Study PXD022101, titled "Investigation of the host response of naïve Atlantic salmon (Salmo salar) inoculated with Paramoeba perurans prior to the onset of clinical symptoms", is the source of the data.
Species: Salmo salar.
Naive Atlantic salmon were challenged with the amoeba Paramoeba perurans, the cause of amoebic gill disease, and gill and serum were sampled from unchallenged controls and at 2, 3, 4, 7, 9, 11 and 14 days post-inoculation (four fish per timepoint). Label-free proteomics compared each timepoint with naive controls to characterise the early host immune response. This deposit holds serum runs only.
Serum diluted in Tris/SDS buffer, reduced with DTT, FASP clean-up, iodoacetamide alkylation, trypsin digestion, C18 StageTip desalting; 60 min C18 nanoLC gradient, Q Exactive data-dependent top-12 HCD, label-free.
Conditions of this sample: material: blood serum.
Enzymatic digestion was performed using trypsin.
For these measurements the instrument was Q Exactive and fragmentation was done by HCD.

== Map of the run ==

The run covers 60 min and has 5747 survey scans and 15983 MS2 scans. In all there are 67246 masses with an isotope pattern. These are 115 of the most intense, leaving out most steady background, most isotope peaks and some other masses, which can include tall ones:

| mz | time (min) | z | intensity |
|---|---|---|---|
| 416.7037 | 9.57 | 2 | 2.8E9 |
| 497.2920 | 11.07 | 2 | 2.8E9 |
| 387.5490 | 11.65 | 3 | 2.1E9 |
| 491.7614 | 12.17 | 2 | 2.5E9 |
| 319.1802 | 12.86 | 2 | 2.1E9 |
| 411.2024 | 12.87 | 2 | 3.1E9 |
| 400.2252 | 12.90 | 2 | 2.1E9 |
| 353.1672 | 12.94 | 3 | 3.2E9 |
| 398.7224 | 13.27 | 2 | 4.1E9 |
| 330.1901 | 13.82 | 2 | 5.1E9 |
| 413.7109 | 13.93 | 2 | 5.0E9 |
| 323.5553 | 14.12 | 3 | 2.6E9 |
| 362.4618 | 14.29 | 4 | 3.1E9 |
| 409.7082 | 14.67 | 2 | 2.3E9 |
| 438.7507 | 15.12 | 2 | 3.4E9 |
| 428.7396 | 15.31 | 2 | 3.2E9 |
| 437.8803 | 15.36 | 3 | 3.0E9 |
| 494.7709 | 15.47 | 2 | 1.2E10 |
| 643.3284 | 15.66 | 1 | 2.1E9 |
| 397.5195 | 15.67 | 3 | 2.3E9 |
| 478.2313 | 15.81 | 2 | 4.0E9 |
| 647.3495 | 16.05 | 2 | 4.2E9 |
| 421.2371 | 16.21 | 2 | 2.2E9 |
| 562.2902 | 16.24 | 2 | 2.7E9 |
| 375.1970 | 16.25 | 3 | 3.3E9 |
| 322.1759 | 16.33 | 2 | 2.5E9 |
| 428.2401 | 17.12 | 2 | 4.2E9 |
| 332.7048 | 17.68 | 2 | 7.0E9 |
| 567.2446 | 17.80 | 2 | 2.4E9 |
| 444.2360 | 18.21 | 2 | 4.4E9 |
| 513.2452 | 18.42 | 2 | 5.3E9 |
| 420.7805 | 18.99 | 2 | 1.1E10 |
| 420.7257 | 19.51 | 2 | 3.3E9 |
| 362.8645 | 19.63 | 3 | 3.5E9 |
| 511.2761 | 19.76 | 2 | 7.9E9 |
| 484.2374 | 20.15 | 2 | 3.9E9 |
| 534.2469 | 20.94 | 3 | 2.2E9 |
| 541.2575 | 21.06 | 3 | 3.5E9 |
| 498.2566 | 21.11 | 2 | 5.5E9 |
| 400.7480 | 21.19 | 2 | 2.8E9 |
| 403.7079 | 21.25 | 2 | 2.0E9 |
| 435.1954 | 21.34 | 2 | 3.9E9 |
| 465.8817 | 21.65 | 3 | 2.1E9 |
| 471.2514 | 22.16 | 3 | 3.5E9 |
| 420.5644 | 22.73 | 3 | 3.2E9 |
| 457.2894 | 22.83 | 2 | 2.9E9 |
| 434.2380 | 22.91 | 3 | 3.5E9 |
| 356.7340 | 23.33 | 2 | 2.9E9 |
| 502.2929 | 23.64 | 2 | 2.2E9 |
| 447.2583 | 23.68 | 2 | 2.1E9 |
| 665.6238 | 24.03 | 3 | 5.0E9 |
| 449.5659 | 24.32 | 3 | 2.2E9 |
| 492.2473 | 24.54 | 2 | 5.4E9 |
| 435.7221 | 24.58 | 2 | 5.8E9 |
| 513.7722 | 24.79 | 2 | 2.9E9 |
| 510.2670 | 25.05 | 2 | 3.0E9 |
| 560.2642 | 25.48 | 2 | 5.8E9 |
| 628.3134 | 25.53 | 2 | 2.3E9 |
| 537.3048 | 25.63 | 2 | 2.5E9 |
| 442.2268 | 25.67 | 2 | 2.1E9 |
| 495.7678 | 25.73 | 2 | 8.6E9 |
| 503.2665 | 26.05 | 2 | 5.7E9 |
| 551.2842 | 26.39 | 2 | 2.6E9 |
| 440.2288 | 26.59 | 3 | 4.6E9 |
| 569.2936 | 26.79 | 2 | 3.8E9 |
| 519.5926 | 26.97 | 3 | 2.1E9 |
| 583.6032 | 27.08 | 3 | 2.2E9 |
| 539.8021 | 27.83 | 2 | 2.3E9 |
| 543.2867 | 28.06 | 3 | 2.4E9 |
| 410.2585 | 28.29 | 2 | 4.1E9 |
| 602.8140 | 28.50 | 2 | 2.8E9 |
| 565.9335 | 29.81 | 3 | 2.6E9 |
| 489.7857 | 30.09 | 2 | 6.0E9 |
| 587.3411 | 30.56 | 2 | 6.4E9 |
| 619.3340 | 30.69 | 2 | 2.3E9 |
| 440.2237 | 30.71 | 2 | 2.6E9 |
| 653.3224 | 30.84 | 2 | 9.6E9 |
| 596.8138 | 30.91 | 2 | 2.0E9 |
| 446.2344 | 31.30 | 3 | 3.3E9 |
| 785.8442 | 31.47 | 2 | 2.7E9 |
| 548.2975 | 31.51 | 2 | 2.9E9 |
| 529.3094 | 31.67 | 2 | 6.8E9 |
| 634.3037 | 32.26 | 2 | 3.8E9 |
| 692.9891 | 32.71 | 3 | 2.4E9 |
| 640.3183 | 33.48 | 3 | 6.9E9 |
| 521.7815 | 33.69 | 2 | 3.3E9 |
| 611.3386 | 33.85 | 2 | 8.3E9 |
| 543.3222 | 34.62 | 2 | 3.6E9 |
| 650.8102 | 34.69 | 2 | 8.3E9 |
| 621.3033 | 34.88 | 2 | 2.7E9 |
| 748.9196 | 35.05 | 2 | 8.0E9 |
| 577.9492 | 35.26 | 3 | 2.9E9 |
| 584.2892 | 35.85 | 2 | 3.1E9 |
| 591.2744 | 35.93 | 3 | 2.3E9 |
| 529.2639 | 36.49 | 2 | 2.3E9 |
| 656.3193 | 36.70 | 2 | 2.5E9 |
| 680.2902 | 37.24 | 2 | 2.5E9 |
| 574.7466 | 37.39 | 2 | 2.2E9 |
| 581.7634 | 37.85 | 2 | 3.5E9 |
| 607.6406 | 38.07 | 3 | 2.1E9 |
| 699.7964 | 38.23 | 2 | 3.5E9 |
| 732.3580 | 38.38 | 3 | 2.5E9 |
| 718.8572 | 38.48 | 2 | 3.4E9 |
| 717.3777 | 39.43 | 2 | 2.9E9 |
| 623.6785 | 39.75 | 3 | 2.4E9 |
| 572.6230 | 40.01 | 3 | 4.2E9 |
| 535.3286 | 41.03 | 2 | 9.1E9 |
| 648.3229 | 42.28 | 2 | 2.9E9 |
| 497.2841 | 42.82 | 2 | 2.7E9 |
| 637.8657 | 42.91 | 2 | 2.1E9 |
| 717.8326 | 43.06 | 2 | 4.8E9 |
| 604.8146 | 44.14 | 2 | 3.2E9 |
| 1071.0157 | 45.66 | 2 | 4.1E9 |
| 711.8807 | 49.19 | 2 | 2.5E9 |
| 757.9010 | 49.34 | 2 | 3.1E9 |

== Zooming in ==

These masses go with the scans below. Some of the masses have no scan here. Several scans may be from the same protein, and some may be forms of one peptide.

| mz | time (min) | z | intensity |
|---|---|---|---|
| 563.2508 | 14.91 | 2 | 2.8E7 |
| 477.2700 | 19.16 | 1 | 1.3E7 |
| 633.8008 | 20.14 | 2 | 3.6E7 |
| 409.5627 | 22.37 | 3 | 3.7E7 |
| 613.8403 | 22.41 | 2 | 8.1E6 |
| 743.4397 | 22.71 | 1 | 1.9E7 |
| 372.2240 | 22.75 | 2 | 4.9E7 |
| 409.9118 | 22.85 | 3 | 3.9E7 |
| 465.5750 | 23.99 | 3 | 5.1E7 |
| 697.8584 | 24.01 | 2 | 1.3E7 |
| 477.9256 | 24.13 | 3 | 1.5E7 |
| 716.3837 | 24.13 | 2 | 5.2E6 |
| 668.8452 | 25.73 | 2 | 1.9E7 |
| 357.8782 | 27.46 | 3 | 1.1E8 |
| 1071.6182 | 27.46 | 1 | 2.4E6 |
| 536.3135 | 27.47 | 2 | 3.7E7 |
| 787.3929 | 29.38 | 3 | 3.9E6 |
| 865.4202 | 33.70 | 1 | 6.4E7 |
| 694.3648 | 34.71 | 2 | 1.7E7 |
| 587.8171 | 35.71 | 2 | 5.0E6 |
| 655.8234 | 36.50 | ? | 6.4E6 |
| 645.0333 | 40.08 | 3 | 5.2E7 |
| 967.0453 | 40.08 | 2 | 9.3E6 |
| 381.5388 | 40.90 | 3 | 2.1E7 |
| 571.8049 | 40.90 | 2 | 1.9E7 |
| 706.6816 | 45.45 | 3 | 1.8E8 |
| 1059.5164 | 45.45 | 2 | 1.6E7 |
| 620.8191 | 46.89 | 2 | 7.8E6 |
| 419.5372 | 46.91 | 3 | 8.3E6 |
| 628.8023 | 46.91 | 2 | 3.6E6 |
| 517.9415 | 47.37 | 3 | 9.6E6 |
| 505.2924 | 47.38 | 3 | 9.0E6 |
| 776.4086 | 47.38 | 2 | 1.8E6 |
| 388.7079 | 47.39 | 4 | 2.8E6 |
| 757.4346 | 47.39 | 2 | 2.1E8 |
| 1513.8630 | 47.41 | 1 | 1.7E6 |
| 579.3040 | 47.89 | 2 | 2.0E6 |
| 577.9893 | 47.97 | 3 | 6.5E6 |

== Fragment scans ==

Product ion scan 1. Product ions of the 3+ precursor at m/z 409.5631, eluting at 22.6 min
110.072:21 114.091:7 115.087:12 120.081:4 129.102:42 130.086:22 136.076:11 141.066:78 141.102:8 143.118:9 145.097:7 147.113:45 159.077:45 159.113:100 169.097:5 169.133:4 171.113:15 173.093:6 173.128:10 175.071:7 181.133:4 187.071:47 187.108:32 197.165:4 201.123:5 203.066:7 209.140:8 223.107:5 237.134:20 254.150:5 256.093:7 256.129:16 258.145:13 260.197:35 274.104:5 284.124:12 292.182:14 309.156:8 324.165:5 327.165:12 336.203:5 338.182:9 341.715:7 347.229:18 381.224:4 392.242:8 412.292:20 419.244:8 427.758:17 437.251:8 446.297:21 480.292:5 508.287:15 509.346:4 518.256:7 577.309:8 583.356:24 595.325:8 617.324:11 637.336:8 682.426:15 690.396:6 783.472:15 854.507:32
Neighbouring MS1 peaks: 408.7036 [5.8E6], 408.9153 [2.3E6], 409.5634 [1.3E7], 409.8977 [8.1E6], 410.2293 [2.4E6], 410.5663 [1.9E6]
Explained peaks: {"y1": 147.113, "y2": 260.197, "y3": 347.229, "y4": 446.297, "y5": 583.356, "y5++": 292.182, "y6": 682.426, "y6++": 341.715, "y7": 783.472, "y7++": 392.242, "y8": 854.507, "y8++": 427.758, "b2": 187.071, "b3": 274.104, "y1-H2O": 129.102, "y1-NH3": 130.086, "y8-NH3++": 419.244, "b3-H2O": 256.093, "a2": 159.077, "int VA-CO": 143.118, "int AT-CO": 145.097, "int SV-CO": 159.113, "int SV-H2O": 169.097, "int VA": 171.113, "int AT": 173.093, "int TV-CO": 173.128, "int DS-CO": 175.071, "int SV": 187.108, "int TV": 201.123, "int DS": 203.066, "int VH-CO": 209.140, "int VH": 237.134, "int SVA": 258.145, "int HVS": 324.165, "int VHV": 336.203, "int TVH": 338.182, "int TVHV": 437.251, "imm. H": 110.072}
ID: ADSVATVHVSIK (0.99)
From: a variant or close relative of Alpha-2-macroglobulin isoform X1 (LOC106612540, A0ABM3FAX4)

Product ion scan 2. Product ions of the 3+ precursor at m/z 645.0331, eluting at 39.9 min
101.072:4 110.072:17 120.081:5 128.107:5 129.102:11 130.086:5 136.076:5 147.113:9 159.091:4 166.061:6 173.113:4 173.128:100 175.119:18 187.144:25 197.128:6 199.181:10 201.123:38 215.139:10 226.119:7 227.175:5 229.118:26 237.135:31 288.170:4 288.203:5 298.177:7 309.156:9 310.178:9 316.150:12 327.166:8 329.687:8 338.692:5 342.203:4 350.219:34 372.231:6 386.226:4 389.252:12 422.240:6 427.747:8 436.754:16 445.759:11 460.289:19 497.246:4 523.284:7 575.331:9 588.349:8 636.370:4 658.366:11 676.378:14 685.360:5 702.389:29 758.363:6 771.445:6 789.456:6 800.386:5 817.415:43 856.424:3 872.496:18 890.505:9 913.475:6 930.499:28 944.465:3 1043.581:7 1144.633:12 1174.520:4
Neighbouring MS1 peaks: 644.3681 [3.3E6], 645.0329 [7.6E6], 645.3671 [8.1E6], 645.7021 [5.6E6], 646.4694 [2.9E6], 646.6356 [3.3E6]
Explained peaks: {"y1": 175.119, "y2": 288.203, "y3": 389.252, "y4": 460.289, "y5": 588.349, "y6": 702.389, "y7": 817.415, "y8": 930.499, "y9": 1043.581, "y10": 1144.633, "b2": 237.135, "b3": 350.219, "b5": 575.331, "b5++": 288.170, "b6": 676.378, "b6++": 338.692, "b7": 789.456, "b8": 890.505, "b8++": 445.759, "y6-NH3": 685.360, "y7-NH3": 800.386, "y8-NH3": 913.475, "b6-H2O": 658.366, "b6-H2O++": 329.687, "b7-H2O": 771.445, "b7-H2O++": 386.226, "b8-H2O": 872.496, "b8-H2O++": 436.754, "int TI-CO": 187.144, "int TI-H2O": 197.128, "int IL-CO": 199.181, "int LD-CO": 201.123, "int TI": 215.139, "int PQ": 226.119, "int IL": 227.175, "int LD": 229.118, "int PQT-H2O": 309.156, "int PQT": 327.166, "int ILD": 342.203, "imm. Q": 101.072, "imm. H": 110.072}
ID: VHLPQTITILDNQATLR (0.99)
From: a variant or close relative of Alpha-2-macroglobulin isoform X1 (LOC106612540, A0ABM3FAX4)

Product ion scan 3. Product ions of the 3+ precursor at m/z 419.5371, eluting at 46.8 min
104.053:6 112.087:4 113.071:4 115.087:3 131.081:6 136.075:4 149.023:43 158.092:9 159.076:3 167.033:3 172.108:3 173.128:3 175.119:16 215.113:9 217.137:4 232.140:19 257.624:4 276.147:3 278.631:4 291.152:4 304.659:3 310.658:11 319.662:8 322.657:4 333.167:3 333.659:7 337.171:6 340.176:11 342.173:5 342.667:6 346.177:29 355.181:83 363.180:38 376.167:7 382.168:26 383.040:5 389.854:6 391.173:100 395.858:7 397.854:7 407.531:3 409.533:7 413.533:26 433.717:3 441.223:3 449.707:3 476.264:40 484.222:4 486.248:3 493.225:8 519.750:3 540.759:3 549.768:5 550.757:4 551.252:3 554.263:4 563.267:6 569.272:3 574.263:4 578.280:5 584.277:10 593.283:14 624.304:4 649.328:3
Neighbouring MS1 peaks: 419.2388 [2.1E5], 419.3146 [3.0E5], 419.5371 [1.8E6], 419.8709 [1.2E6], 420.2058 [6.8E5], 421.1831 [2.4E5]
Explained peaks: {"y1": 175.119, "y2": 232.140, "y3": 363.180, "y4": 476.264, "y8++": 449.707, "y9++": 493.225, "y10++": 549.768, "y11++": 593.283, "y11+++": 395.858, "b2": 159.076, "y1-NH3": 158.092, "y2-NH3": 215.113, "y7-H2O++": 391.173, "y9-H2O++": 484.222, "y10-H2O++": 540.759, "y11-H2O++": 584.277, "a2": 131.081, "precursor-H2O+++": 413.533, "imm. M": 104.053, "imm. R-NH3": 112.087}
ID: ASLSVLGDLMGR with a calcium ion in place of two protons (+37.947 Da); the site is not settled (0.90)
From: Alpha-2-macroglobulin isoform X1 (LOC106612540, A0ABM3FAX4)

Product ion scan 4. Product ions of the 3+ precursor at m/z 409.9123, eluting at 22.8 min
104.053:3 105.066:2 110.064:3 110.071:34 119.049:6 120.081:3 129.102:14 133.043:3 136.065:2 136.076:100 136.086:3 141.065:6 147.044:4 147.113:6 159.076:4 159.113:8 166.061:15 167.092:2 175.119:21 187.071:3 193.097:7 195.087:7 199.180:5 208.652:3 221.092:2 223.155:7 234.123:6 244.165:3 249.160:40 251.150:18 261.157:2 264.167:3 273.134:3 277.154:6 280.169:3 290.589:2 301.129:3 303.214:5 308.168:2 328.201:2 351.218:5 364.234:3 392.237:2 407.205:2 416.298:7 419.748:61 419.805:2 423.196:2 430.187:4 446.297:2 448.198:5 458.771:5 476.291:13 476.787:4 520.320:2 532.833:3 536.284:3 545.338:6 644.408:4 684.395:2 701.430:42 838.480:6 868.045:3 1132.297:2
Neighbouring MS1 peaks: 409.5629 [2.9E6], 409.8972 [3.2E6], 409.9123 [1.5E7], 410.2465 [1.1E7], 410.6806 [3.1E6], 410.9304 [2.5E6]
Explained peaks: {"y1": 175.119, "y2": 303.214, "y3": 416.298, "y3++": 208.652, "y4": 545.338, "y5": 644.408, "y6": 701.430, "y6++": 351.218, "y7++": 419.748, "y7+++": 280.169, "y8++": 476.291, "y9++": 532.833, "b2": 277.154, "y4-H2O++": 264.167, "a2": 249.160, "int HG-CO": 167.092, "int HG": 195.087, "int IH-CO": 223.155, "int IH": 251.150, "int IIH": 364.234, "int HGVE": 423.196, "imm. H": 110.071, "imm. Y": 136.076}
ID: YIIHGVELKR (0.99)
From: Alpha-2-macroglobulin isoform X1 (LOC106612540, A0ABM3FAX4)

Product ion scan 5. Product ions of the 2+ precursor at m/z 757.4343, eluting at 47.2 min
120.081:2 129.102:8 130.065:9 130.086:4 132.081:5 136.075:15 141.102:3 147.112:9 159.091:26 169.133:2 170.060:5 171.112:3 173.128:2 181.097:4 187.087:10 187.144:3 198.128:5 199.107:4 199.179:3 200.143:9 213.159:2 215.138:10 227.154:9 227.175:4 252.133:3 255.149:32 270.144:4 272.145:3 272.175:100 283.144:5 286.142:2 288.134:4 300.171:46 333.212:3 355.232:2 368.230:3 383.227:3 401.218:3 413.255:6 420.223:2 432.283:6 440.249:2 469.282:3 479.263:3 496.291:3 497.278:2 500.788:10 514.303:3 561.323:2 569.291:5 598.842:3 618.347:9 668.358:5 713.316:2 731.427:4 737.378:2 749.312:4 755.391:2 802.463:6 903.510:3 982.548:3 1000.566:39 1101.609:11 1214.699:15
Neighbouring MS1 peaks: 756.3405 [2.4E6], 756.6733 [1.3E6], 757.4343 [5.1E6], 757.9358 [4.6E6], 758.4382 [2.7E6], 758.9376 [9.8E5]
Explained peaks: {"y1": 147.112, "y3": 333.212, "y4": 432.283, "y5": 561.323, "y6": 618.347, "y7": 731.427, "y8": 802.463, "y9": 903.510, "y10": 1000.566, "y10++": 500.788, "y11": 1101.609, "y12": 1214.699, "b2": 300.171, "b3": 413.255, "b4": 514.303, "y1-H2O": 129.102, "y1-NH3": 130.086, "y10-H2O": 982.548, "y12-H2O++": 598.842, "b4-H2O": 496.291, "a2": 272.175, "int LG": 171.112, "int TP-H2O": 181.097, "int LT-CO": 187.144, "int TP": 199.107, "int IL-CO": 199.179, "int LT": 215.138, "int IL": 227.175, "int PTA-H2O": 252.133, "int PTA": 270.144, "int GEV": 286.142, "int PTAL": 383.227, "int PTALG": 440.249, "int PTALGE": 569.291, "imm. W": 159.091}
ID: WILTPTALGEVSVK (0.99)
From: Alpha-2-macroglobulin isoform X1 (LOC106612540, A0ABM3FAX4)

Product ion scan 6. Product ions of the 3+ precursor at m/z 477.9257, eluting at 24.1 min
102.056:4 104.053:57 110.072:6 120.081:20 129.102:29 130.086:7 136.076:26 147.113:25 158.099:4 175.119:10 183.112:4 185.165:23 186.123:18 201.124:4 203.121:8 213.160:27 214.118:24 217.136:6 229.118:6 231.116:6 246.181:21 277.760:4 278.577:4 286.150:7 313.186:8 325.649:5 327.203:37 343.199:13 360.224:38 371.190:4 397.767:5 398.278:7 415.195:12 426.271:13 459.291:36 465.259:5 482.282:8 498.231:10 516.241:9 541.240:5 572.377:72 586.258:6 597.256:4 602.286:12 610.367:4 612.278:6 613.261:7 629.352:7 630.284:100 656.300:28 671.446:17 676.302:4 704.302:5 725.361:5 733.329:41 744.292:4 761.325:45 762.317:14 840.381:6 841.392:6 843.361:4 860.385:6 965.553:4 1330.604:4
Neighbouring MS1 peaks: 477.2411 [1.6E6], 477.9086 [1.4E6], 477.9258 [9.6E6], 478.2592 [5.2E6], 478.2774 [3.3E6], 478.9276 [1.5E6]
Explained peaks: {"y1": 147.113, "y2": 246.181, "y3": 360.224, "y4": 459.291, "y5": 572.377, "y6": 671.446, "b2": 286.150, "b3": 415.195, "b4": 516.241, "b5": 630.284, "b6": 761.325, "b7": 860.385, "y1-H2O": 129.102, "y1-NH3": 130.086, "y3-NH3": 343.199, "b4-H2O": 498.231, "b5-H2O": 612.278, "b5-NH3": 613.261, "b6-NH3": 744.292, "b7-NH3": 843.361, "a5": 602.286, "a6": 733.329, "int VI-CO": 185.165, "int VN-CO": 186.123, "int MV-CO": 203.121, "int VI": 213.160, "int VN": 214.118, "int MV": 231.116, "int VNV": 313.186, "int IVN": 327.203, "int VIVN": 426.271, "imm. E": 102.056, "imm. M": 104.053}
ID: REETNMVIVNVK (0.99)
From: a variant or close relative of Alpha-2-macroglobulin isoform X1 (LOC106612540, A0ABM3FAX4)

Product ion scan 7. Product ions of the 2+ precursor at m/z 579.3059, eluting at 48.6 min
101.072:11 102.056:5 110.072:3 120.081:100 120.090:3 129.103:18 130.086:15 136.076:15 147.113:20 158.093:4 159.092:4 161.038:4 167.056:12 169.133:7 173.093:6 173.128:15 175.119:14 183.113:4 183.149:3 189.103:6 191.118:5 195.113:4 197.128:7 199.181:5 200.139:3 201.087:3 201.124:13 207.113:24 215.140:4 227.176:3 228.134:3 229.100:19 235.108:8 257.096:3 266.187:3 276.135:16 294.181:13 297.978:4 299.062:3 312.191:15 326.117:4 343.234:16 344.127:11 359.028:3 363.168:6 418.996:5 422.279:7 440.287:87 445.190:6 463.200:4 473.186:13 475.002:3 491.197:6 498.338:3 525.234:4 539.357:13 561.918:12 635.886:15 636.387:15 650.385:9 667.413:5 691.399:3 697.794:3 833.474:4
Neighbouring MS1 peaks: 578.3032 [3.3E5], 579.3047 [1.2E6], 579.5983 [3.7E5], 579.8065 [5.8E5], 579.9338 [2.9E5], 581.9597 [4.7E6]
Explained peaks: {"y1": 147.113, "y3": 343.234, "y4": 440.287, "y5": 539.357, "y6": 667.413, "b2": 257.096, "b3": 344.127, "b4": 491.197, "y1-H2O": 129.103, "y1-NH3": 130.086, "y4-H2O": 422.279, "y6-NH3": 650.385, "b3-H2O": 326.117, "b4-H2O": 473.186, "a2": 229.100, "a4": 463.200, "int VP-CO": 169.133, "int IS-CO": 173.128, "int IS-H2O": 183.113, "int PP": 195.113, "int VP": 197.128, "int QV-CO": 200.139, "int IS": 201.124, "int SF-CO": 207.113, "int QV": 228.134, "int SF": 235.108, "int FQ": 276.135, "int VPP": 294.181, "int SFQ": 363.168, "imm. Q": 101.072, "imm. F": 120.081}
ID: C[Pyro-carbamidomethyl]ISFQVPPVK (0.75)
From: Alpha-2-macroglobulin isoform X1 (LOC106612540, A0ABM3FAX4), if the peptide is right

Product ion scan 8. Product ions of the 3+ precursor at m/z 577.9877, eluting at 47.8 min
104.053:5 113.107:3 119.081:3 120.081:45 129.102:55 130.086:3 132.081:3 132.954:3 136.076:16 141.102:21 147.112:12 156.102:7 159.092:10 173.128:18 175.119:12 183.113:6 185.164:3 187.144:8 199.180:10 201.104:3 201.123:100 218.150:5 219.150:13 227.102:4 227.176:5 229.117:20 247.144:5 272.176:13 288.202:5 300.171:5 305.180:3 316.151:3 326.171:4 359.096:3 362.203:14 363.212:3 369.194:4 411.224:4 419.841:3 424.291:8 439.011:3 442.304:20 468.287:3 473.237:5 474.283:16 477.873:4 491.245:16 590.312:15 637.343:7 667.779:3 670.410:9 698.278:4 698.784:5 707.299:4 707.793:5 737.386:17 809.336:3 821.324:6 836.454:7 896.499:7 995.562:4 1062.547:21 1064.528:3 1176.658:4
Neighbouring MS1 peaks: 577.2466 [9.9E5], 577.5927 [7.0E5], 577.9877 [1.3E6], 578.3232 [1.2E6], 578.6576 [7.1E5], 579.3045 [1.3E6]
Explained peaks: {"y1": 147.112, "y2": 218.150, "y3": 305.180, "y4": 362.203, "y5": 491.245, "y6": 590.312, "y7": 737.386, "y7++": 369.194, "y8": 836.454, "y10": 1062.547, "b2": 229.117, "b3": 316.151, "b6": 670.410, "b8": 896.499, "b9": 995.562, "y1-H2O": 129.102, "y1-NH3": 130.086, "y5-H2O": 473.237, "b4-H2O": 411.224, "a2": 201.123, "int VF-CO": 219.150, "int PE": 227.102, "int VF": 247.144, "int PEV": 326.171, "int ISLK": 442.304, "imm. F": 120.081}
ID: DISLKLPEVFVEGSAK (0.99)
From: Alpha-2-macroglobulin isoform X1 (LOC106612540, A0ABM3FAX4)

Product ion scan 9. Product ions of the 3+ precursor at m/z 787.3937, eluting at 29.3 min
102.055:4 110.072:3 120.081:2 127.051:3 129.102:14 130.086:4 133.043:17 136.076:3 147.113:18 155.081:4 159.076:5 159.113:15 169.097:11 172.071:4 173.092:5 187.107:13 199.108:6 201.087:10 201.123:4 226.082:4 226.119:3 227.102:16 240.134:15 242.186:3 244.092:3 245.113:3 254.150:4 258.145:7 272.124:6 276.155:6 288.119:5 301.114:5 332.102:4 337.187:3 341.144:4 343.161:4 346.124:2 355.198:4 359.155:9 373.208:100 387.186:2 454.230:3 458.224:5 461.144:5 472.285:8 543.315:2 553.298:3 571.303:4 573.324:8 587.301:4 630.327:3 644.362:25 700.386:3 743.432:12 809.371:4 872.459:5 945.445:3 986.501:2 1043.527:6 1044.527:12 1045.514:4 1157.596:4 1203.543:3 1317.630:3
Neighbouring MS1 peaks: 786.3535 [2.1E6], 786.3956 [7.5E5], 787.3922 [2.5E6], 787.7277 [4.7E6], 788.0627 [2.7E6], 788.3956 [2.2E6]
Explained peaks: {"y1": 147.113, "y2": 276.155, "y3": 373.208, "y4": 472.285, "y5": 573.324, "y6": 644.362, "y7": 743.432, "y8": 872.459, "y9": 986.501, "y10": 1043.527, "b2": 187.107, "b3": 258.145, "b4": 387.186, "b5": 458.224, "b6": 571.303, "b10": 1044.527, "b11": 1157.596, "b12": 1317.630, "b15++": 809.371, "y1-H2O": 129.102, "y1-NH3": 130.086, "y3-H2O": 355.198, "b2-H2O": 169.097, "b3-H2O": 240.134, "b6-H2O": 553.298, "a2": 159.113, "a6": 543.315, "int AT-H2O": 155.081, "int SA": 159.076, "int GN": 172.071, "int AT": 173.092, "int PE-CO": 199.108, "int AE": 201.087, "int TV": 201.123, "int NE-H2O": 226.082, "int PE": 227.102, "int LK": 242.186, "int NE": 244.092, "int AEA": 272.124, "int SAE": 288.119, "int GNE": 301.114, "int C[Carbamidomethyl]GN": 332.102, "int NEV": 343.161, "int TED": 346.124, "int SAEA": 359.155, "int C[Carbamidomethyl]GNE": 461.144, "imm. E": 102.055, "imm. C(cam)": 133.043}
ID: VSAEALKTEDLC[Carbamidomethyl]GNEVATVPEK (0.99)
From: Alpha-2-macroglobulin isoform X1 (LOC106612540, A0ABM3FAX4)

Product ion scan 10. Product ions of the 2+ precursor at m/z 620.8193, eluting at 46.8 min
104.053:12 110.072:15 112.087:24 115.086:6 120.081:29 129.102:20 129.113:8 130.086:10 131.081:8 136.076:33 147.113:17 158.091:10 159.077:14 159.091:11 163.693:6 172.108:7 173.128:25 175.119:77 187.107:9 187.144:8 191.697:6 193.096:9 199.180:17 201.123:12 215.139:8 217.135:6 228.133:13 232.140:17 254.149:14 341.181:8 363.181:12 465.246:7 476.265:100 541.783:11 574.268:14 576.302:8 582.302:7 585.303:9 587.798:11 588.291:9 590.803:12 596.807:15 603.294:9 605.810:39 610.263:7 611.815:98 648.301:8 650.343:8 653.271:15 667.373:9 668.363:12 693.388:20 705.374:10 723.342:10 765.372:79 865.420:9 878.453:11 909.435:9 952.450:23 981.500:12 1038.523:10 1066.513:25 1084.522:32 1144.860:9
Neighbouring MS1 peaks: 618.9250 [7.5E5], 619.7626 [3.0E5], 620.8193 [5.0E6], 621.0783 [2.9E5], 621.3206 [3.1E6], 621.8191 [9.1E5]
Explained peaks: none
ID: unknown

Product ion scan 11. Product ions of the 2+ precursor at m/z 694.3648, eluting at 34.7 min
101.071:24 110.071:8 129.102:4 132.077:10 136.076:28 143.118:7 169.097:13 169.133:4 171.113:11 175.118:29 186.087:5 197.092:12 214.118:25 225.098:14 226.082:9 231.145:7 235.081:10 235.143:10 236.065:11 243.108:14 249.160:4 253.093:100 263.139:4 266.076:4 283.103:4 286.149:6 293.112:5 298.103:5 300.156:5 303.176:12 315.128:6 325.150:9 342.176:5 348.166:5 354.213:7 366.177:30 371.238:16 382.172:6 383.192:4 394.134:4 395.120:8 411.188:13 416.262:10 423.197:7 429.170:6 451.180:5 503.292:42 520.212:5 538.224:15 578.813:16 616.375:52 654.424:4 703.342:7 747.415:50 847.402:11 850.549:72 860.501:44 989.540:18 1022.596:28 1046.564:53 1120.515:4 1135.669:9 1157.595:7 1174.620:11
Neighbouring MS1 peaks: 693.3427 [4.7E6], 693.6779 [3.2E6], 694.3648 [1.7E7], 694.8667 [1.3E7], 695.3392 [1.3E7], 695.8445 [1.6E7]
Explained peaks: {"y1": 175.118, "y2": 303.176, "y3": 416.262, "y4": 503.292, "y5": 616.375, "y6": 747.415, "y7": 860.501, "y8": 989.540, "y9": 1046.564, "y10": 1174.620, "b2": 214.118, "b3": 342.176, "y2-NH3": 286.149, "y10-NH3": 1157.595, "y10-H2O++": 578.813, "b2-NH3": 197.092, "b3-NH3": 325.150, "b4-NH3": 382.172, "int QG": 186.087, "int NQ": 243.108, "int GEL": 300.156, "int QGE": 315.128, "int NQGE": 429.170, "imm. Q": 101.071}
ID: VNQGELMLSLQR (0.90)
From: Alpha-2-macroglobulin isoform X1 (LOC106612540, A0ABM3FAX4)
Probable second peptide in the scan: DHLGDPVALVPVR, 2+, precursor 694.39. Ions: b2 253.093, b3 366.177, y3 371.238, b4 423.197, b5 538.224, y6 654.424, y8 850.549, y10 1022.596

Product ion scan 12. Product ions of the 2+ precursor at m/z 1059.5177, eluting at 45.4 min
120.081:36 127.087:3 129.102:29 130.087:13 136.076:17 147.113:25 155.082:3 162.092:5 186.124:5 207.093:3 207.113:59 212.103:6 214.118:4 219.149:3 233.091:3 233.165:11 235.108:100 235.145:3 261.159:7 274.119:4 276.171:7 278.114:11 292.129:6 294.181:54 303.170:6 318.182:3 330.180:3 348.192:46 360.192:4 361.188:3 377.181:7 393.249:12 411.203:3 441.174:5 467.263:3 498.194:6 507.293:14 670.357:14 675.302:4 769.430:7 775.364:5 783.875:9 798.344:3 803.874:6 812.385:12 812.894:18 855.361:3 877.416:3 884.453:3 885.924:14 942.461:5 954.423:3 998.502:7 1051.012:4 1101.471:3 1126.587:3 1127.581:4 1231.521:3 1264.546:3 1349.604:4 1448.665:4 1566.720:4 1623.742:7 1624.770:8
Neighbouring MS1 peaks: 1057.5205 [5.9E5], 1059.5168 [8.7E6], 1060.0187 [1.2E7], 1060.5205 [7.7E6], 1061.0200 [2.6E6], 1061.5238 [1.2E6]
Explained peaks: {"y1": 147.113, "y2": 294.181, "y3": 393.249, "y4": 507.293, "y5": 670.357, "y6": 769.430, "y7": 884.453, "y8": 998.502, "y9": 1126.587, "y13++": 783.875, "y14++": 812.385, "y15++": 885.924, "y16++": 942.461, "b2": 235.108, "b3": 348.192, "b8": 877.416, "b12": 1349.604, "b12++": 675.302, "b13": 1448.665, "y1-H2O": 129.102, "y1-NH3": 130.087, "y2-H2O": 276.171, "y13-NH3++": 775.364, "y14-NH3++": 803.874, "b3-H2O": 330.180, "a2": 207.113, "precursor-NH3++": 1051.012, "int GP-CO": 127.087, "int GP": 155.082, "int NV-CO": 186.124, "int PN": 212.103, "int NV": 214.118, "int FL-CO": 233.165, "int FL": 261.159, "int YN": 278.114, "int LFG": 318.182, "int NVF": 361.188, "int VYN": 377.181, "int PNND": 441.174, "imm. F": 120.081, "imm. Y": 136.076, "y14++ isotope": 812.894, "y9 isotope": 1127.581}
ID: SFLFGPNNDKNDVYNVFK (0.99)
From: a variant or close relative of Alpha-2-macroglobulin isoform X1 (LOC106612540, A0ABM3FAX4)

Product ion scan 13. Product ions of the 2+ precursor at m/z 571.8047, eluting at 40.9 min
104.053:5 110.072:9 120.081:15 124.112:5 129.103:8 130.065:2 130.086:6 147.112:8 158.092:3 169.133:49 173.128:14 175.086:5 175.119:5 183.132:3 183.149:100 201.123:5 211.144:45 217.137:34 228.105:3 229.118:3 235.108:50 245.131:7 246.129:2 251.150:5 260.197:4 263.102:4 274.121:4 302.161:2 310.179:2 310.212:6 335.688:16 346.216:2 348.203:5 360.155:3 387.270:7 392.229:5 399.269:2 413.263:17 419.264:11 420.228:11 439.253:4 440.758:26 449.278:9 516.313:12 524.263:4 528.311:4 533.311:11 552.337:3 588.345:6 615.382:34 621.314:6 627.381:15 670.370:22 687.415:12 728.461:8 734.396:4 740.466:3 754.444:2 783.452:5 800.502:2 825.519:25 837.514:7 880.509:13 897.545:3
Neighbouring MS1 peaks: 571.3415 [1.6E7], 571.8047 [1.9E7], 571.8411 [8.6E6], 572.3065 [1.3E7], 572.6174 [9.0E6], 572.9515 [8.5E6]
Explained peaks: {"y1": 147.112, "y2": 260.197, "y3": 420.228, "y4": 533.311, "y5": 670.370, "y5++": 335.688, "y6": 783.452, "y6++": 392.229, "y7": 880.509, "y7++": 440.758, "b2": 263.102, "b3": 360.155, "y1-H2O": 129.103, "y1-NH3": 130.086, "a2": 235.108, "int PIH": 348.203, "int IHLC[Carbamidomethyl]": 524.263, "int PIHLC[Carbamidomethyl]": 621.314, "imm. H": 110.072, "imm. F": 120.081}
ID: DFPIHLC[Carbamidomethyl]LK (0.99)
From: a variant or close relative of Alpha-2-macroglobulin isoform X1 (LOC106612540, A0ABM3FAX4)

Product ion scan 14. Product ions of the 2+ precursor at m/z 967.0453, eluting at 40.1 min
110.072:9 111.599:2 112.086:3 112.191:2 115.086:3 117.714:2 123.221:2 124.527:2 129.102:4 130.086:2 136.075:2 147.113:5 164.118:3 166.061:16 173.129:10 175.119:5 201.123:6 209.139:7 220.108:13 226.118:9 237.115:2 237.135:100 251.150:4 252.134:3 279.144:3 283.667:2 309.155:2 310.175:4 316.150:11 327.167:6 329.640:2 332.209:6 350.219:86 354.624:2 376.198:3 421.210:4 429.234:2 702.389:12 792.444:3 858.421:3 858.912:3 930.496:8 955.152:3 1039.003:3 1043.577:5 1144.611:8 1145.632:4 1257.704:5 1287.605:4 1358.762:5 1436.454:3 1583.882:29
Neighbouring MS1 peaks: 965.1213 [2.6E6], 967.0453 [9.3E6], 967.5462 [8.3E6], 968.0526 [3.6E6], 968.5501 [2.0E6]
The same neutral mass as scan 2, in a different charge state and at about the same time. The peaks in common include scan 2's b2, b3, y1, y6, y8, y9 and y10.
Explained peaks: {"y1": 175.119, "y6": 702.389, "y8": 930.496, "y9": 1043.577, "y10": 1144.611, "y11": 1257.704, "y12": 1358.762, "y14": 1583.882, "y14++": 792.444, "b2": 237.135, "b3": 350.219, "b3-H2O": 332.209, "a2": 209.139, "int PQ": 226.118, "int HL": 251.150, "int PQT-H2O": 309.155, "int PQT": 327.167, "imm. H": 110.072, "imm. R-NH3": 112.086}
ID: VHLPQTITILDNQATLR (0.99)
From: a variant or close relative of Alpha-2-macroglobulin isoform X1 (LOC106612540, A0ABM3FAX4)

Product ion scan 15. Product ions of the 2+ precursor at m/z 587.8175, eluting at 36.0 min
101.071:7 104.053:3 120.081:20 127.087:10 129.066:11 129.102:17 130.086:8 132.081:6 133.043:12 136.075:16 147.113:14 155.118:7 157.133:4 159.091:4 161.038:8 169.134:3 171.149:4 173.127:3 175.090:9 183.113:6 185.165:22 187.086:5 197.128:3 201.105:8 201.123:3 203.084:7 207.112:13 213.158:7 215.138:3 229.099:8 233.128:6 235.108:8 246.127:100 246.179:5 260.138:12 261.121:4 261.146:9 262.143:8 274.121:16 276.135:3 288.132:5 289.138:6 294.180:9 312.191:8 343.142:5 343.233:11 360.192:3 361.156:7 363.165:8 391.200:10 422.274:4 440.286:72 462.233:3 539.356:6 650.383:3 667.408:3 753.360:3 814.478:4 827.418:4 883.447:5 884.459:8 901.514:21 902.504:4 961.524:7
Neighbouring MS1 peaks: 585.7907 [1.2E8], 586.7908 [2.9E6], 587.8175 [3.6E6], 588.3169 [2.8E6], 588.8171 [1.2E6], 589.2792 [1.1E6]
Explained peaks: {"y1": 147.113, "y2": 246.179, "y3": 343.233, "y4": 440.286, "y5": 539.356, "y6": 667.408, "y7": 814.478, "y8": 901.514, "b2": 274.121, "b3": 361.156, "y1-H2O": 129.102, "y1-NH3": 130.086, "y4-H2O": 422.274, "y6-NH3": 650.383, "b3-H2O": 343.142, "a1": 133.043, "a2": 246.127, "int VP-CO": 169.134, "int IS-CO": 173.127, "int IS-H2O": 183.113, "int VP": 197.128, "int IS": 201.123, "int SF-CO": 207.112, "int SF": 235.108, "int FQ": 276.135, "int VPP": 294.180, "int SFQ": 363.165, "int SFQV": 462.233, "imm. Q": 101.071, "imm. F": 120.081}
ID: C[Carbamidomethyl]ISFQVPPVK (0.99)
From: Alpha-2-macroglobulin isoform X1 (LOC106612540, A0ABM3FAX4)

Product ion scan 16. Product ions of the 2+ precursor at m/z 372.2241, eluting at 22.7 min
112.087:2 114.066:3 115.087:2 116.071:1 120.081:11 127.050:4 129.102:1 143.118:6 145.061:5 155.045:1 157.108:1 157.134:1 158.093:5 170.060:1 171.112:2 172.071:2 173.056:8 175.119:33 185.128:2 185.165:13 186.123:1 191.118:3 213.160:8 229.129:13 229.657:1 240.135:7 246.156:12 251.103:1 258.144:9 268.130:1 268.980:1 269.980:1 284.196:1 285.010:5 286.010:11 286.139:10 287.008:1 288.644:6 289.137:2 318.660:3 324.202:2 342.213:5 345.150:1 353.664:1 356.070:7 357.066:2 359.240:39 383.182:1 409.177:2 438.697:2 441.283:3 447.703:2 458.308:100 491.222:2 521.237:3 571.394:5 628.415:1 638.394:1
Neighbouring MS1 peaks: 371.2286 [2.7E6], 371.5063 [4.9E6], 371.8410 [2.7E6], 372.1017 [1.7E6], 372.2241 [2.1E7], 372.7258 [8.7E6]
Explained peaks: {"y1": 175.119, "y2": 246.156, "y3": 359.240, "y4": 458.308, "y4++": 229.657, "y5": 571.394, "y6": 628.415, "b2": 173.056, "b3": 286.139, "y1-H2O": 157.108, "y1-NH3": 158.093, "y2-NH3": 229.129, "y3-NH3": 342.213, "y4-NH3": 441.283, "b2-H2O": 155.045, "b3-H2O": 268.130, "a2": 145.061, "a3": 258.144, "int GI-CO": 143.118, "int LA-CO": 157.134, "int GI": 171.112, "int LA": 185.128, "int IV-CO": 185.165, "int IV": 213.160, "int VLA": 284.196, "imm. R-NH3": 112.087}
ID: DGIVLAR (0.99)
From: Alpha-2-macroglobulin isoform X1 (LOC106612540, A0ABM3FAX4)

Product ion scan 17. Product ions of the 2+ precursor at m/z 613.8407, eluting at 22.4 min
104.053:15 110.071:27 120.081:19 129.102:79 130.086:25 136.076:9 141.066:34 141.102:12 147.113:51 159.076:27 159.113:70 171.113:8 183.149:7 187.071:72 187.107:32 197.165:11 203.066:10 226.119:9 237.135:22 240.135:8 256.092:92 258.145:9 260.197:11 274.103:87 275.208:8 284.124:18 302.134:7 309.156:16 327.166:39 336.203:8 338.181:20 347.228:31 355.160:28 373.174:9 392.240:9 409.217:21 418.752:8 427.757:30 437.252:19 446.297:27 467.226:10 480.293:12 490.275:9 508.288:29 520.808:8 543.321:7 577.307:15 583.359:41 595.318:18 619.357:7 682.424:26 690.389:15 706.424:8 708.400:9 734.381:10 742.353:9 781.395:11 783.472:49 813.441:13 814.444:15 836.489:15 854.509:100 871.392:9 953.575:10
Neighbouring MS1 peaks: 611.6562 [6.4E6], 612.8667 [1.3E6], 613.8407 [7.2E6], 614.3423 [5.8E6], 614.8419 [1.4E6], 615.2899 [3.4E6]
The same neutral mass as scan 1, at another charge and at about the same time. Recurring here: scan 1's y3, y4, y5, y6, y7, y7++, y8 and y8++.
Explained peaks: {"y1": 147.113, "y2": 260.197, "y3": 347.228, "y4": 446.297, "y5": 583.359, "y6": 682.424, "y7": 783.472, "y7++": 392.240, "y8": 854.509, "y8++": 427.757, "y9": 953.575, "y10++": 520.808, "b2": 187.071, "b3": 274.103, "b4": 373.174, "y1-H2O": 129.102, "y1-NH3": 130.086, "y8-H2O++": 418.752, "b3-H2O": 256.092, "b4-H2O": 355.160, "a2": 159.076, "int SV-CO": 159.113, "int VA": 171.113, "int SV": 187.107, "int DS": 203.066, "int VH": 237.135, "int SVA-H2O": 240.135, "int SVA": 258.145, "int DSV-H2O": 284.124, "int DSV": 302.134, "int VHV": 336.203, "int TVH": 338.181, "int ATVH": 409.217, "int TVHV": 437.252, "imm. H": 110.071}
ID: ADSVATVHVSIK (0.99)
From: a variant or close relative of Alpha-2-macroglobulin isoform X1 (LOC106612540, A0ABM3FAX4)

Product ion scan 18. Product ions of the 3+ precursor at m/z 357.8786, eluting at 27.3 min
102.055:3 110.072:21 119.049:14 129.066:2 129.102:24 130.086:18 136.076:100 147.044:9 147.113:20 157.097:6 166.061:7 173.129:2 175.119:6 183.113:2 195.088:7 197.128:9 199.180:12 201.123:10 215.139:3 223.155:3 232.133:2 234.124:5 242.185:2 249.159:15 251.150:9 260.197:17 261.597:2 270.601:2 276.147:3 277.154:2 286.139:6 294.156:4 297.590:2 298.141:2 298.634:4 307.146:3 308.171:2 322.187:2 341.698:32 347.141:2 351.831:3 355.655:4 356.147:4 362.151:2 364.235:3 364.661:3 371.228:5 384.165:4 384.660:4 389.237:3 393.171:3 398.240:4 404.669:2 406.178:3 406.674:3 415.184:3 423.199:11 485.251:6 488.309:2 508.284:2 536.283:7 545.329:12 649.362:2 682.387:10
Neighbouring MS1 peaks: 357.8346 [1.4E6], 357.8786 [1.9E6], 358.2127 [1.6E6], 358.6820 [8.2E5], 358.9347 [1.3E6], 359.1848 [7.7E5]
Relative to scan 4, this peptide measures about 156.10 Da lighter. Recurring here: that scan's b2. Moved by the same mass: that scan's y2 to 147.113 (y1 here), y3 to 260.197 (y2 here), y4 to 389.237 (y3 here), y5 to 488.309 (y4 here), y6 to 545.329 (y5 here).
Explained peaks: {"y1": 147.113, "y2": 260.197, "y3": 389.237, "y4": 488.309, "y5": 545.329, "y6": 682.387, "y6++": 341.698, "y7++": 398.240, "b2": 277.154, "y1-H2O": 129.102, "y1-NH3": 130.086, "y2-H2O": 242.185, "y3-H2O": 371.228, "a2": 249.159, "int GV": 157.097, "int HG": 195.088, "int IH-CO": 223.155, "int IH": 251.150, "int GVE": 286.139, "int HGV": 294.156, "int IHG": 308.171, "int IIH": 364.235, "int HGVE": 423.199, "imm. E": 102.055, "imm. H": 110.072, "imm. Y": 136.076}
ID: YIIHGVELK (0.99)
From: Alpha-2-macroglobulin isoform X1 (LOC106612540, A0ABM3FAX4)

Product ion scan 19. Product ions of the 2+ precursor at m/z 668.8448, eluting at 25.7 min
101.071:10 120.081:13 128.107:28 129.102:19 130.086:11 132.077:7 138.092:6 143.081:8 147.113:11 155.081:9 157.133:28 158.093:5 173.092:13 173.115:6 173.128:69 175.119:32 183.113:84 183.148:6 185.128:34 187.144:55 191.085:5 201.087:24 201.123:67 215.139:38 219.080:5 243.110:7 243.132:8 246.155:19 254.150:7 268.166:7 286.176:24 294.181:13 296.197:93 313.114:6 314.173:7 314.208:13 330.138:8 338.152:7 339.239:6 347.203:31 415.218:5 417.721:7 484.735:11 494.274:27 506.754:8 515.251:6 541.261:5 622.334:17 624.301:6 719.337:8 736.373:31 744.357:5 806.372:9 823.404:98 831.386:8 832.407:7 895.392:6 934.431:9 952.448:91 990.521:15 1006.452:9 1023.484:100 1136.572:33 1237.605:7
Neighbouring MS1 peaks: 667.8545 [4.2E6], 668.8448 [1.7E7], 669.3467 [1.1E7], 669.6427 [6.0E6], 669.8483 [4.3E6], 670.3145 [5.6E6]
Explained peaks: {"y1": 175.119, "y2": 246.155, "y3": 347.203, "y4": 494.274, "y5": 622.334, "y6": 736.373, "y7": 823.404, "y8": 952.448, "y9": 1023.484, "y10": 1136.572, "y11": 1237.605, "b2": 201.123, "b3": 314.208, "y1-NH3": 158.093, "y7-NH3": 806.372, "y8-H2O": 934.431, "y9-NH3": 1006.452, "b2-H2O": 183.113, "b3-H2O": 296.197, "a2": 173.128, "int TA-H2O": 155.081, "int LA-CO": 157.133, "int TA": 173.092, "int LA": 185.128, "int TL-CO": 187.144, "int AE": 201.087, "int TL": 215.139, "int NQ": 243.110, "int TLA-H2O": 268.166, "int TLA": 286.176, "int LAE": 314.173, "int TLAE": 415.218, "imm. Q": 101.071, "imm. F": 120.081}
ID: VTLAESNQFTAR (0.99)
From: Alpha-2-macroglobulin isoform X1 (LOC106612540, A0ABM3FAX4)

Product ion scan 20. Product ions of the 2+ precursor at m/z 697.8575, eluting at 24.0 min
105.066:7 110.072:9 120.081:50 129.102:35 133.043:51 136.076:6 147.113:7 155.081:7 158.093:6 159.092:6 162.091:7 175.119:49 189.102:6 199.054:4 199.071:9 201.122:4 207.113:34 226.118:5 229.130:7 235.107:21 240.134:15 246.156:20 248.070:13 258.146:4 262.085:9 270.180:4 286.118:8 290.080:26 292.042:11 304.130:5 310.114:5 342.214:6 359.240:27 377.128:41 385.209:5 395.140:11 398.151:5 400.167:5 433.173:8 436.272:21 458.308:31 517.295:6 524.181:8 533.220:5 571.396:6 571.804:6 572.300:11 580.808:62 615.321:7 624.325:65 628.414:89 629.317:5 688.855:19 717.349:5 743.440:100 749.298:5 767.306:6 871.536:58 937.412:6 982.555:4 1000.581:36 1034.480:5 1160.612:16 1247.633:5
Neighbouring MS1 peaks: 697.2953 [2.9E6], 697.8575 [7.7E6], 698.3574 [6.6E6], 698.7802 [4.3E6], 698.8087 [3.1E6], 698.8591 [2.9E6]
Against scan 16, the neutral mass is about 651.27 Da heavier. The peaks in common include that scan's y1, y2, y3, y4, y5 and y6. Shifted by that mass: that scan's b3 to 937.412 (b8 here).
Explained peaks: {"y1": 175.119, "y2": 246.156, "y3": 359.240, "y4": 458.308, "y5": 571.396, "y6": 628.414, "y7": 743.440, "y8": 871.536, "y8++": 436.272, "y9": 1000.581, "y10": 1160.612, "y10++": 580.808, "y11": 1247.633, "y11++": 624.325, "b2": 235.107, "b3": 395.140, "b4": 524.181, "b6": 767.306, "b8": 937.412, "y1-NH3": 158.093, "y2-NH3": 229.130, "y3-NH3": 342.214, "y10-H2O++": 571.804, "y10-NH3++": 572.300, "y11-H2O++": 615.321, "b3-H2O": 377.128, "b6-H2O": 749.298, "a2": 207.113, "precursor-H2O++": 688.855, "int EK-H2O": 240.134, "int SC[Carbamidomethyl]": 248.070, "int EK": 258.146, "int C[Carbamidomethyl]E-CO": 262.085, "int GIV": 270.180, "int C[Carbamidomethyl]E": 290.080, "int DGIV": 385.209, "imm. F": 120.081, "imm. C(cam)": 133.043}
ID: FSC[Carbamidomethyl]EKDGIVLAR (0.99)
From: Alpha-2-macroglobulin isoform X1 (LOC106612540, A0ABM3FAX4)

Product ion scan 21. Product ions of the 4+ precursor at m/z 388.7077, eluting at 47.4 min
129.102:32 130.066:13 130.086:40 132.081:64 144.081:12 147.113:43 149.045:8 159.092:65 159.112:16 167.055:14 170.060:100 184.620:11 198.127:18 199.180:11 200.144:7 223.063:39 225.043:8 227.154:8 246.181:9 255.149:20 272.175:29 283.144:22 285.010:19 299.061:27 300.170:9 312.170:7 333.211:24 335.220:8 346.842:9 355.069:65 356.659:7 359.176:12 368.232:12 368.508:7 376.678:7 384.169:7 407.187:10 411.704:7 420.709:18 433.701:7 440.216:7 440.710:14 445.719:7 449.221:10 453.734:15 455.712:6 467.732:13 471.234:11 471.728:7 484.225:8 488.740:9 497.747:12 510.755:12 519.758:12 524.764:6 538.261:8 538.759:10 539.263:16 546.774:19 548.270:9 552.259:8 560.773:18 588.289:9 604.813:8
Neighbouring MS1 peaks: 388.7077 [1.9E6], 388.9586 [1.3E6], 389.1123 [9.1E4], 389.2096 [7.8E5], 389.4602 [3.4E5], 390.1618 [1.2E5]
Compared with scan 5, the neutral mass is about 37.95 Da heavier. Shared peaks include that scan's b2, y1 and y3. Moved by the same mass, divided by the ion's charge: that scan's y10++ to 519.758.
Explained peaks: {"y1": 147.113, "y2": 246.181, "y3": 333.211, "y8++": 420.709, "y9++": 471.234, "y10++": 519.758, "b2": 300.170, "y1-H2O": 129.102, "y1-NH3": 130.086, "y7-NH3++": 376.678, "y8-H2O++": 411.704, "y10-H2O++": 510.755, "a2": 272.175, "imm. W": 159.092}
ID: WILTPTALGEVSVK plus a calcium ion in place of two protons (+37.947 Da), site not determined (0.90)
From: Alpha-2-macroglobulin isoform X1 (LOC106612540, A0ABM3FAX4)

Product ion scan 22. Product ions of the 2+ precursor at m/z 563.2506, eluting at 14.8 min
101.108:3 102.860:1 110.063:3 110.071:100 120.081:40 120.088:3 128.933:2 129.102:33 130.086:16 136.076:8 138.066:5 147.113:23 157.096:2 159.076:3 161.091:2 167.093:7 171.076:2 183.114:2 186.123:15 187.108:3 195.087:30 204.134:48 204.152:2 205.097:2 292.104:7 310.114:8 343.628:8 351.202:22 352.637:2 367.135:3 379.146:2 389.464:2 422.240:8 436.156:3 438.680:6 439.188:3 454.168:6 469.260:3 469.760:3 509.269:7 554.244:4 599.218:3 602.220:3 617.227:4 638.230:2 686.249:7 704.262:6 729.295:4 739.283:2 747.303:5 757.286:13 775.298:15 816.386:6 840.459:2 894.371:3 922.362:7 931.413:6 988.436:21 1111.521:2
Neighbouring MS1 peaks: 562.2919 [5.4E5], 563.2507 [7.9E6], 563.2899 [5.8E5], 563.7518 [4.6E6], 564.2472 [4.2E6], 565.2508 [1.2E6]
Explained peaks: {"y1": 147.113, "y2": 204.134, "y3": 351.202, "y4": 422.240, "y5": 509.269, "y8": 816.386, "y9": 931.413, "y10": 988.436, "b2": 195.087, "b3": 310.114, "b4": 367.135, "b5": 454.168, "b6": 617.227, "b7": 704.262, "b7++": 352.637, "b8": 775.298, "b9": 922.362, "y1-H2O": 129.102, "y1-NH3": 130.086, "y2-H2O": 186.123, "y2-NH3": 187.108, "b3-H2O": 292.104, "b5-H2O": 436.156, "b6-H2O": 599.218, "b7-H2O": 686.249, "b7-H2O++": 343.628, "b8-H2O": 757.286, "b8-H2O++": 379.146, "a2": 167.093, "a8": 747.303, "a9": 894.371, "precursor-H2O++": 554.244, "int SA": 159.076, "int FG": 205.097, "imm. K": 101.108, "imm. H": 110.071, "imm. F": 120.081, "imm. Y": 136.076}
ID: HGDGSYSAFGK (0.99)
From: a variant or close relative of Alpha-2-macroglobulin isoform X1 (LOC106612540, A0ABM3FAX4)

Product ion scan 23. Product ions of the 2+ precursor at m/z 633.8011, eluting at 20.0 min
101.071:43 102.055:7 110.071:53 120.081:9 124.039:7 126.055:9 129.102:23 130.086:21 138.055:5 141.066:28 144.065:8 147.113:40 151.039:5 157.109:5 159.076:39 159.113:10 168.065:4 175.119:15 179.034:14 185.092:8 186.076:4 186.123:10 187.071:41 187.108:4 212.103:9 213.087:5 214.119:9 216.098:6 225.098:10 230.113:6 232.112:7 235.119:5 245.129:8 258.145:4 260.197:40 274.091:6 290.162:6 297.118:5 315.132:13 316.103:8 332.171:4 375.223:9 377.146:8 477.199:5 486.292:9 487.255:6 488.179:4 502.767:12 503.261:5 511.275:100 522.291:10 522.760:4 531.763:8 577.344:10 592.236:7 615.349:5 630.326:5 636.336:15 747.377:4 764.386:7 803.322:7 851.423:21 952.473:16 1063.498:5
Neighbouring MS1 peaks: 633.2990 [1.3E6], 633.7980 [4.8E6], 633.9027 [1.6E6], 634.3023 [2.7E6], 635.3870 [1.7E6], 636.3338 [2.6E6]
Explained peaks: {"y1": 147.113, "y2": 260.197, "y3": 375.223, "y4": 522.291, "y5": 636.336, "y6": 764.386, "y7": 851.423, "y8": 952.473, "b2": 187.071, "b3": 315.132, "y1-H2O": 129.102, "y1-NH3": 130.086, "y9-NH3": 1063.498, "y9-H2O++": 531.763, "b3-H2O": 297.118, "a2": 159.076, "int NFD": 377.146, "imm. Q": 101.071, "imm. E": 102.055, "imm. F": 120.081}
ID: GEQTSQNFDIK (0.99)
From: Alpha-2-macroglobulin isoform X1 (LOC106612540, A0ABM3FAX4)

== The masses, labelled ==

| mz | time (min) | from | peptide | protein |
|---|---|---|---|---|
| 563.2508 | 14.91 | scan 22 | HGDGSYSAFGK | a variant or close relative of Alpha-2-macroglobulin isoform X1 (A0ABM3FAX4) |
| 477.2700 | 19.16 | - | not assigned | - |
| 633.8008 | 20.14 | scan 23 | GEQTSQNFDIK | Alpha-2-macroglobulin isoform X1 (A0ABM3FAX4) |
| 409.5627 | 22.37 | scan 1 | ADSVATVHVSIK | a variant or close relative of Alpha-2-macroglobulin isoform X1 (A0ABM3FAX4) |
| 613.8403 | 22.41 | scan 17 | ADSVATVHVSIK | a variant or close relative of Alpha-2-macroglobulin isoform X1 (A0ABM3FAX4) |
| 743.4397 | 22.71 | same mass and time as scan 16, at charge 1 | DGIVLAR | Alpha-2-macroglobulin isoform X1 (A0ABM3FAX4) |
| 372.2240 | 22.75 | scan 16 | DGIVLAR | Alpha-2-macroglobulin isoform X1 (A0ABM3FAX4) |
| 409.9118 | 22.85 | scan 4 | YIIHGVELKR | Alpha-2-macroglobulin isoform X1 (A0ABM3FAX4) |
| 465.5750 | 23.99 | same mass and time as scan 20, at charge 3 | FSC[Carbamidomethyl]EKDGIVLAR | Alpha-2-macroglobulin isoform X1 (A0ABM3FAX4) |
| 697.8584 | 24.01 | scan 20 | FSC[Carbamidomethyl]EKDGIVLAR | Alpha-2-macroglobulin isoform X1 (A0ABM3FAX4) |
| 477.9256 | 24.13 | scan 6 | REETNMVIVNVK | a variant or close relative of Alpha-2-macroglobulin isoform X1 (A0ABM3FAX4) |
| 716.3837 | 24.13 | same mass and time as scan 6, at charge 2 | REETNMVIVNVK | a variant or close relative of Alpha-2-macroglobulin isoform X1 (A0ABM3FAX4) |
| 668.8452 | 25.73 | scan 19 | VTLAESNQFTAR | Alpha-2-macroglobulin isoform X1 (A0ABM3FAX4) |
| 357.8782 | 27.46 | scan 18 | YIIHGVELK | Alpha-2-macroglobulin isoform X1 (A0ABM3FAX4) |
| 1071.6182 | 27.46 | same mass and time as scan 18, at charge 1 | YIIHGVELK | Alpha-2-macroglobulin isoform X1 (A0ABM3FAX4) |
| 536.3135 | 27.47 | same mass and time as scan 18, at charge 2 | YIIHGVELK | Alpha-2-macroglobulin isoform X1 (A0ABM3FAX4) |
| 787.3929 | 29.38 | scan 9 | VSAEALKTEDLC[Carbamidomethyl]GNEVATVPEK | Alpha-2-macroglobulin isoform X1 (A0ABM3FAX4) |
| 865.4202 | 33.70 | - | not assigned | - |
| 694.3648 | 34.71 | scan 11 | VNQGELMLSLQR | Alpha-2-macroglobulin isoform X1 (A0ABM3FAX4) |
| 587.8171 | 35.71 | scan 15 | C[Carbamidomethyl]ISFQVPPVK | Alpha-2-macroglobulin isoform X1 (A0ABM3FAX4) |
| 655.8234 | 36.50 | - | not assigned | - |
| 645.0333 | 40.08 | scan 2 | VHLPQTITILDNQATLR | a variant or close relative of Alpha-2-macroglobulin isoform X1 (A0ABM3FAX4) |
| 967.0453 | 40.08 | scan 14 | VHLPQTITILDNQATLR | a variant or close relative of Alpha-2-macroglobulin isoform X1 (A0ABM3FAX4) |
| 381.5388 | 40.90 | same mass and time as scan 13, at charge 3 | DFPIHLC[Carbamidomethyl]LK | a variant or close relative of Alpha-2-macroglobulin isoform X1 (A0ABM3FAX4) |
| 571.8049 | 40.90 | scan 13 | DFPIHLC[Carbamidomethyl]LK | a variant or close relative of Alpha-2-macroglobulin isoform X1 (A0ABM3FAX4) |
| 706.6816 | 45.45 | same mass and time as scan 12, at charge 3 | SFLFGPNNDKNDVYNVFK | a variant or close relative of Alpha-2-macroglobulin isoform X1 (A0ABM3FAX4) |
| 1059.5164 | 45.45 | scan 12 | SFLFGPNNDKNDVYNVFK | a variant or close relative of Alpha-2-macroglobulin isoform X1 (A0ABM3FAX4) |
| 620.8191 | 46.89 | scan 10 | not assigned | - |
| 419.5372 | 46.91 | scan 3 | ASLSVLGDLMGR with a calcium ion in place of two protons (+37.947 Da) (unlocalised) | Alpha-2-macroglobulin isoform X1 (A0ABM3FAX4) |
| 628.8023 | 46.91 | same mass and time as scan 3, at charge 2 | ASLSVLGDLMGR and a calcium ion in place of two protons (+37.947 Da), position not fixed by the fragments | Alpha-2-macroglobulin isoform X1 (A0ABM3FAX4) |
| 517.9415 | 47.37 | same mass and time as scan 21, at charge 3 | WILTPTALGEVSVK plus a calcium ion in place of two protons (+37.947 Da), site not determined | Alpha-2-macroglobulin isoform X1 (A0ABM3FAX4) |
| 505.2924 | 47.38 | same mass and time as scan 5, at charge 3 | WILTPTALGEVSVK | Alpha-2-macroglobulin isoform X1 (A0ABM3FAX4) |
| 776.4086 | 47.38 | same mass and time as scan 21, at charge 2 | WILTPTALGEVSVK, carrying a calcium ion in place of two protons (+37.947 Da) at an undetermined site | Alpha-2-macroglobulin isoform X1 (A0ABM3FAX4) |
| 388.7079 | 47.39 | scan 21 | WILTPTALGEVSVK and a calcium ion in place of two protons (+37.947 Da), position not fixed by the fragments | Alpha-2-macroglobulin isoform X1 (A0ABM3FAX4) |
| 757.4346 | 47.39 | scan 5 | WILTPTALGEVSVK | Alpha-2-macroglobulin isoform X1 (A0ABM3FAX4) |
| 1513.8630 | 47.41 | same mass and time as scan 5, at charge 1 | WILTPTALGEVSVK | Alpha-2-macroglobulin isoform X1 (A0ABM3FAX4) |
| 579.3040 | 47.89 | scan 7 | C[Pyro-carbamidomethyl]ISFQVPPVK (uncertain) | Alpha-2-macroglobulin isoform X1 (A0ABM3FAX4), if the peptide is right |
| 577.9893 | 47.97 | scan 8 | DISLKLPEVFVEGSAK | Alpha-2-macroglobulin isoform X1 (A0ABM3FAX4) |

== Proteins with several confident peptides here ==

- Scans 1, 2, 3, 4, 5, 6, 8, 9, 11, 12, 13, 14, 15, 16, 17, 18, 19, 20, 21, 22 and 23: 18 peptides of Alpha-2-macroglobulin isoform X1 (LOC106612540, A0ABM3FAX4) or of its close relatives. Scan 7 may belong here too.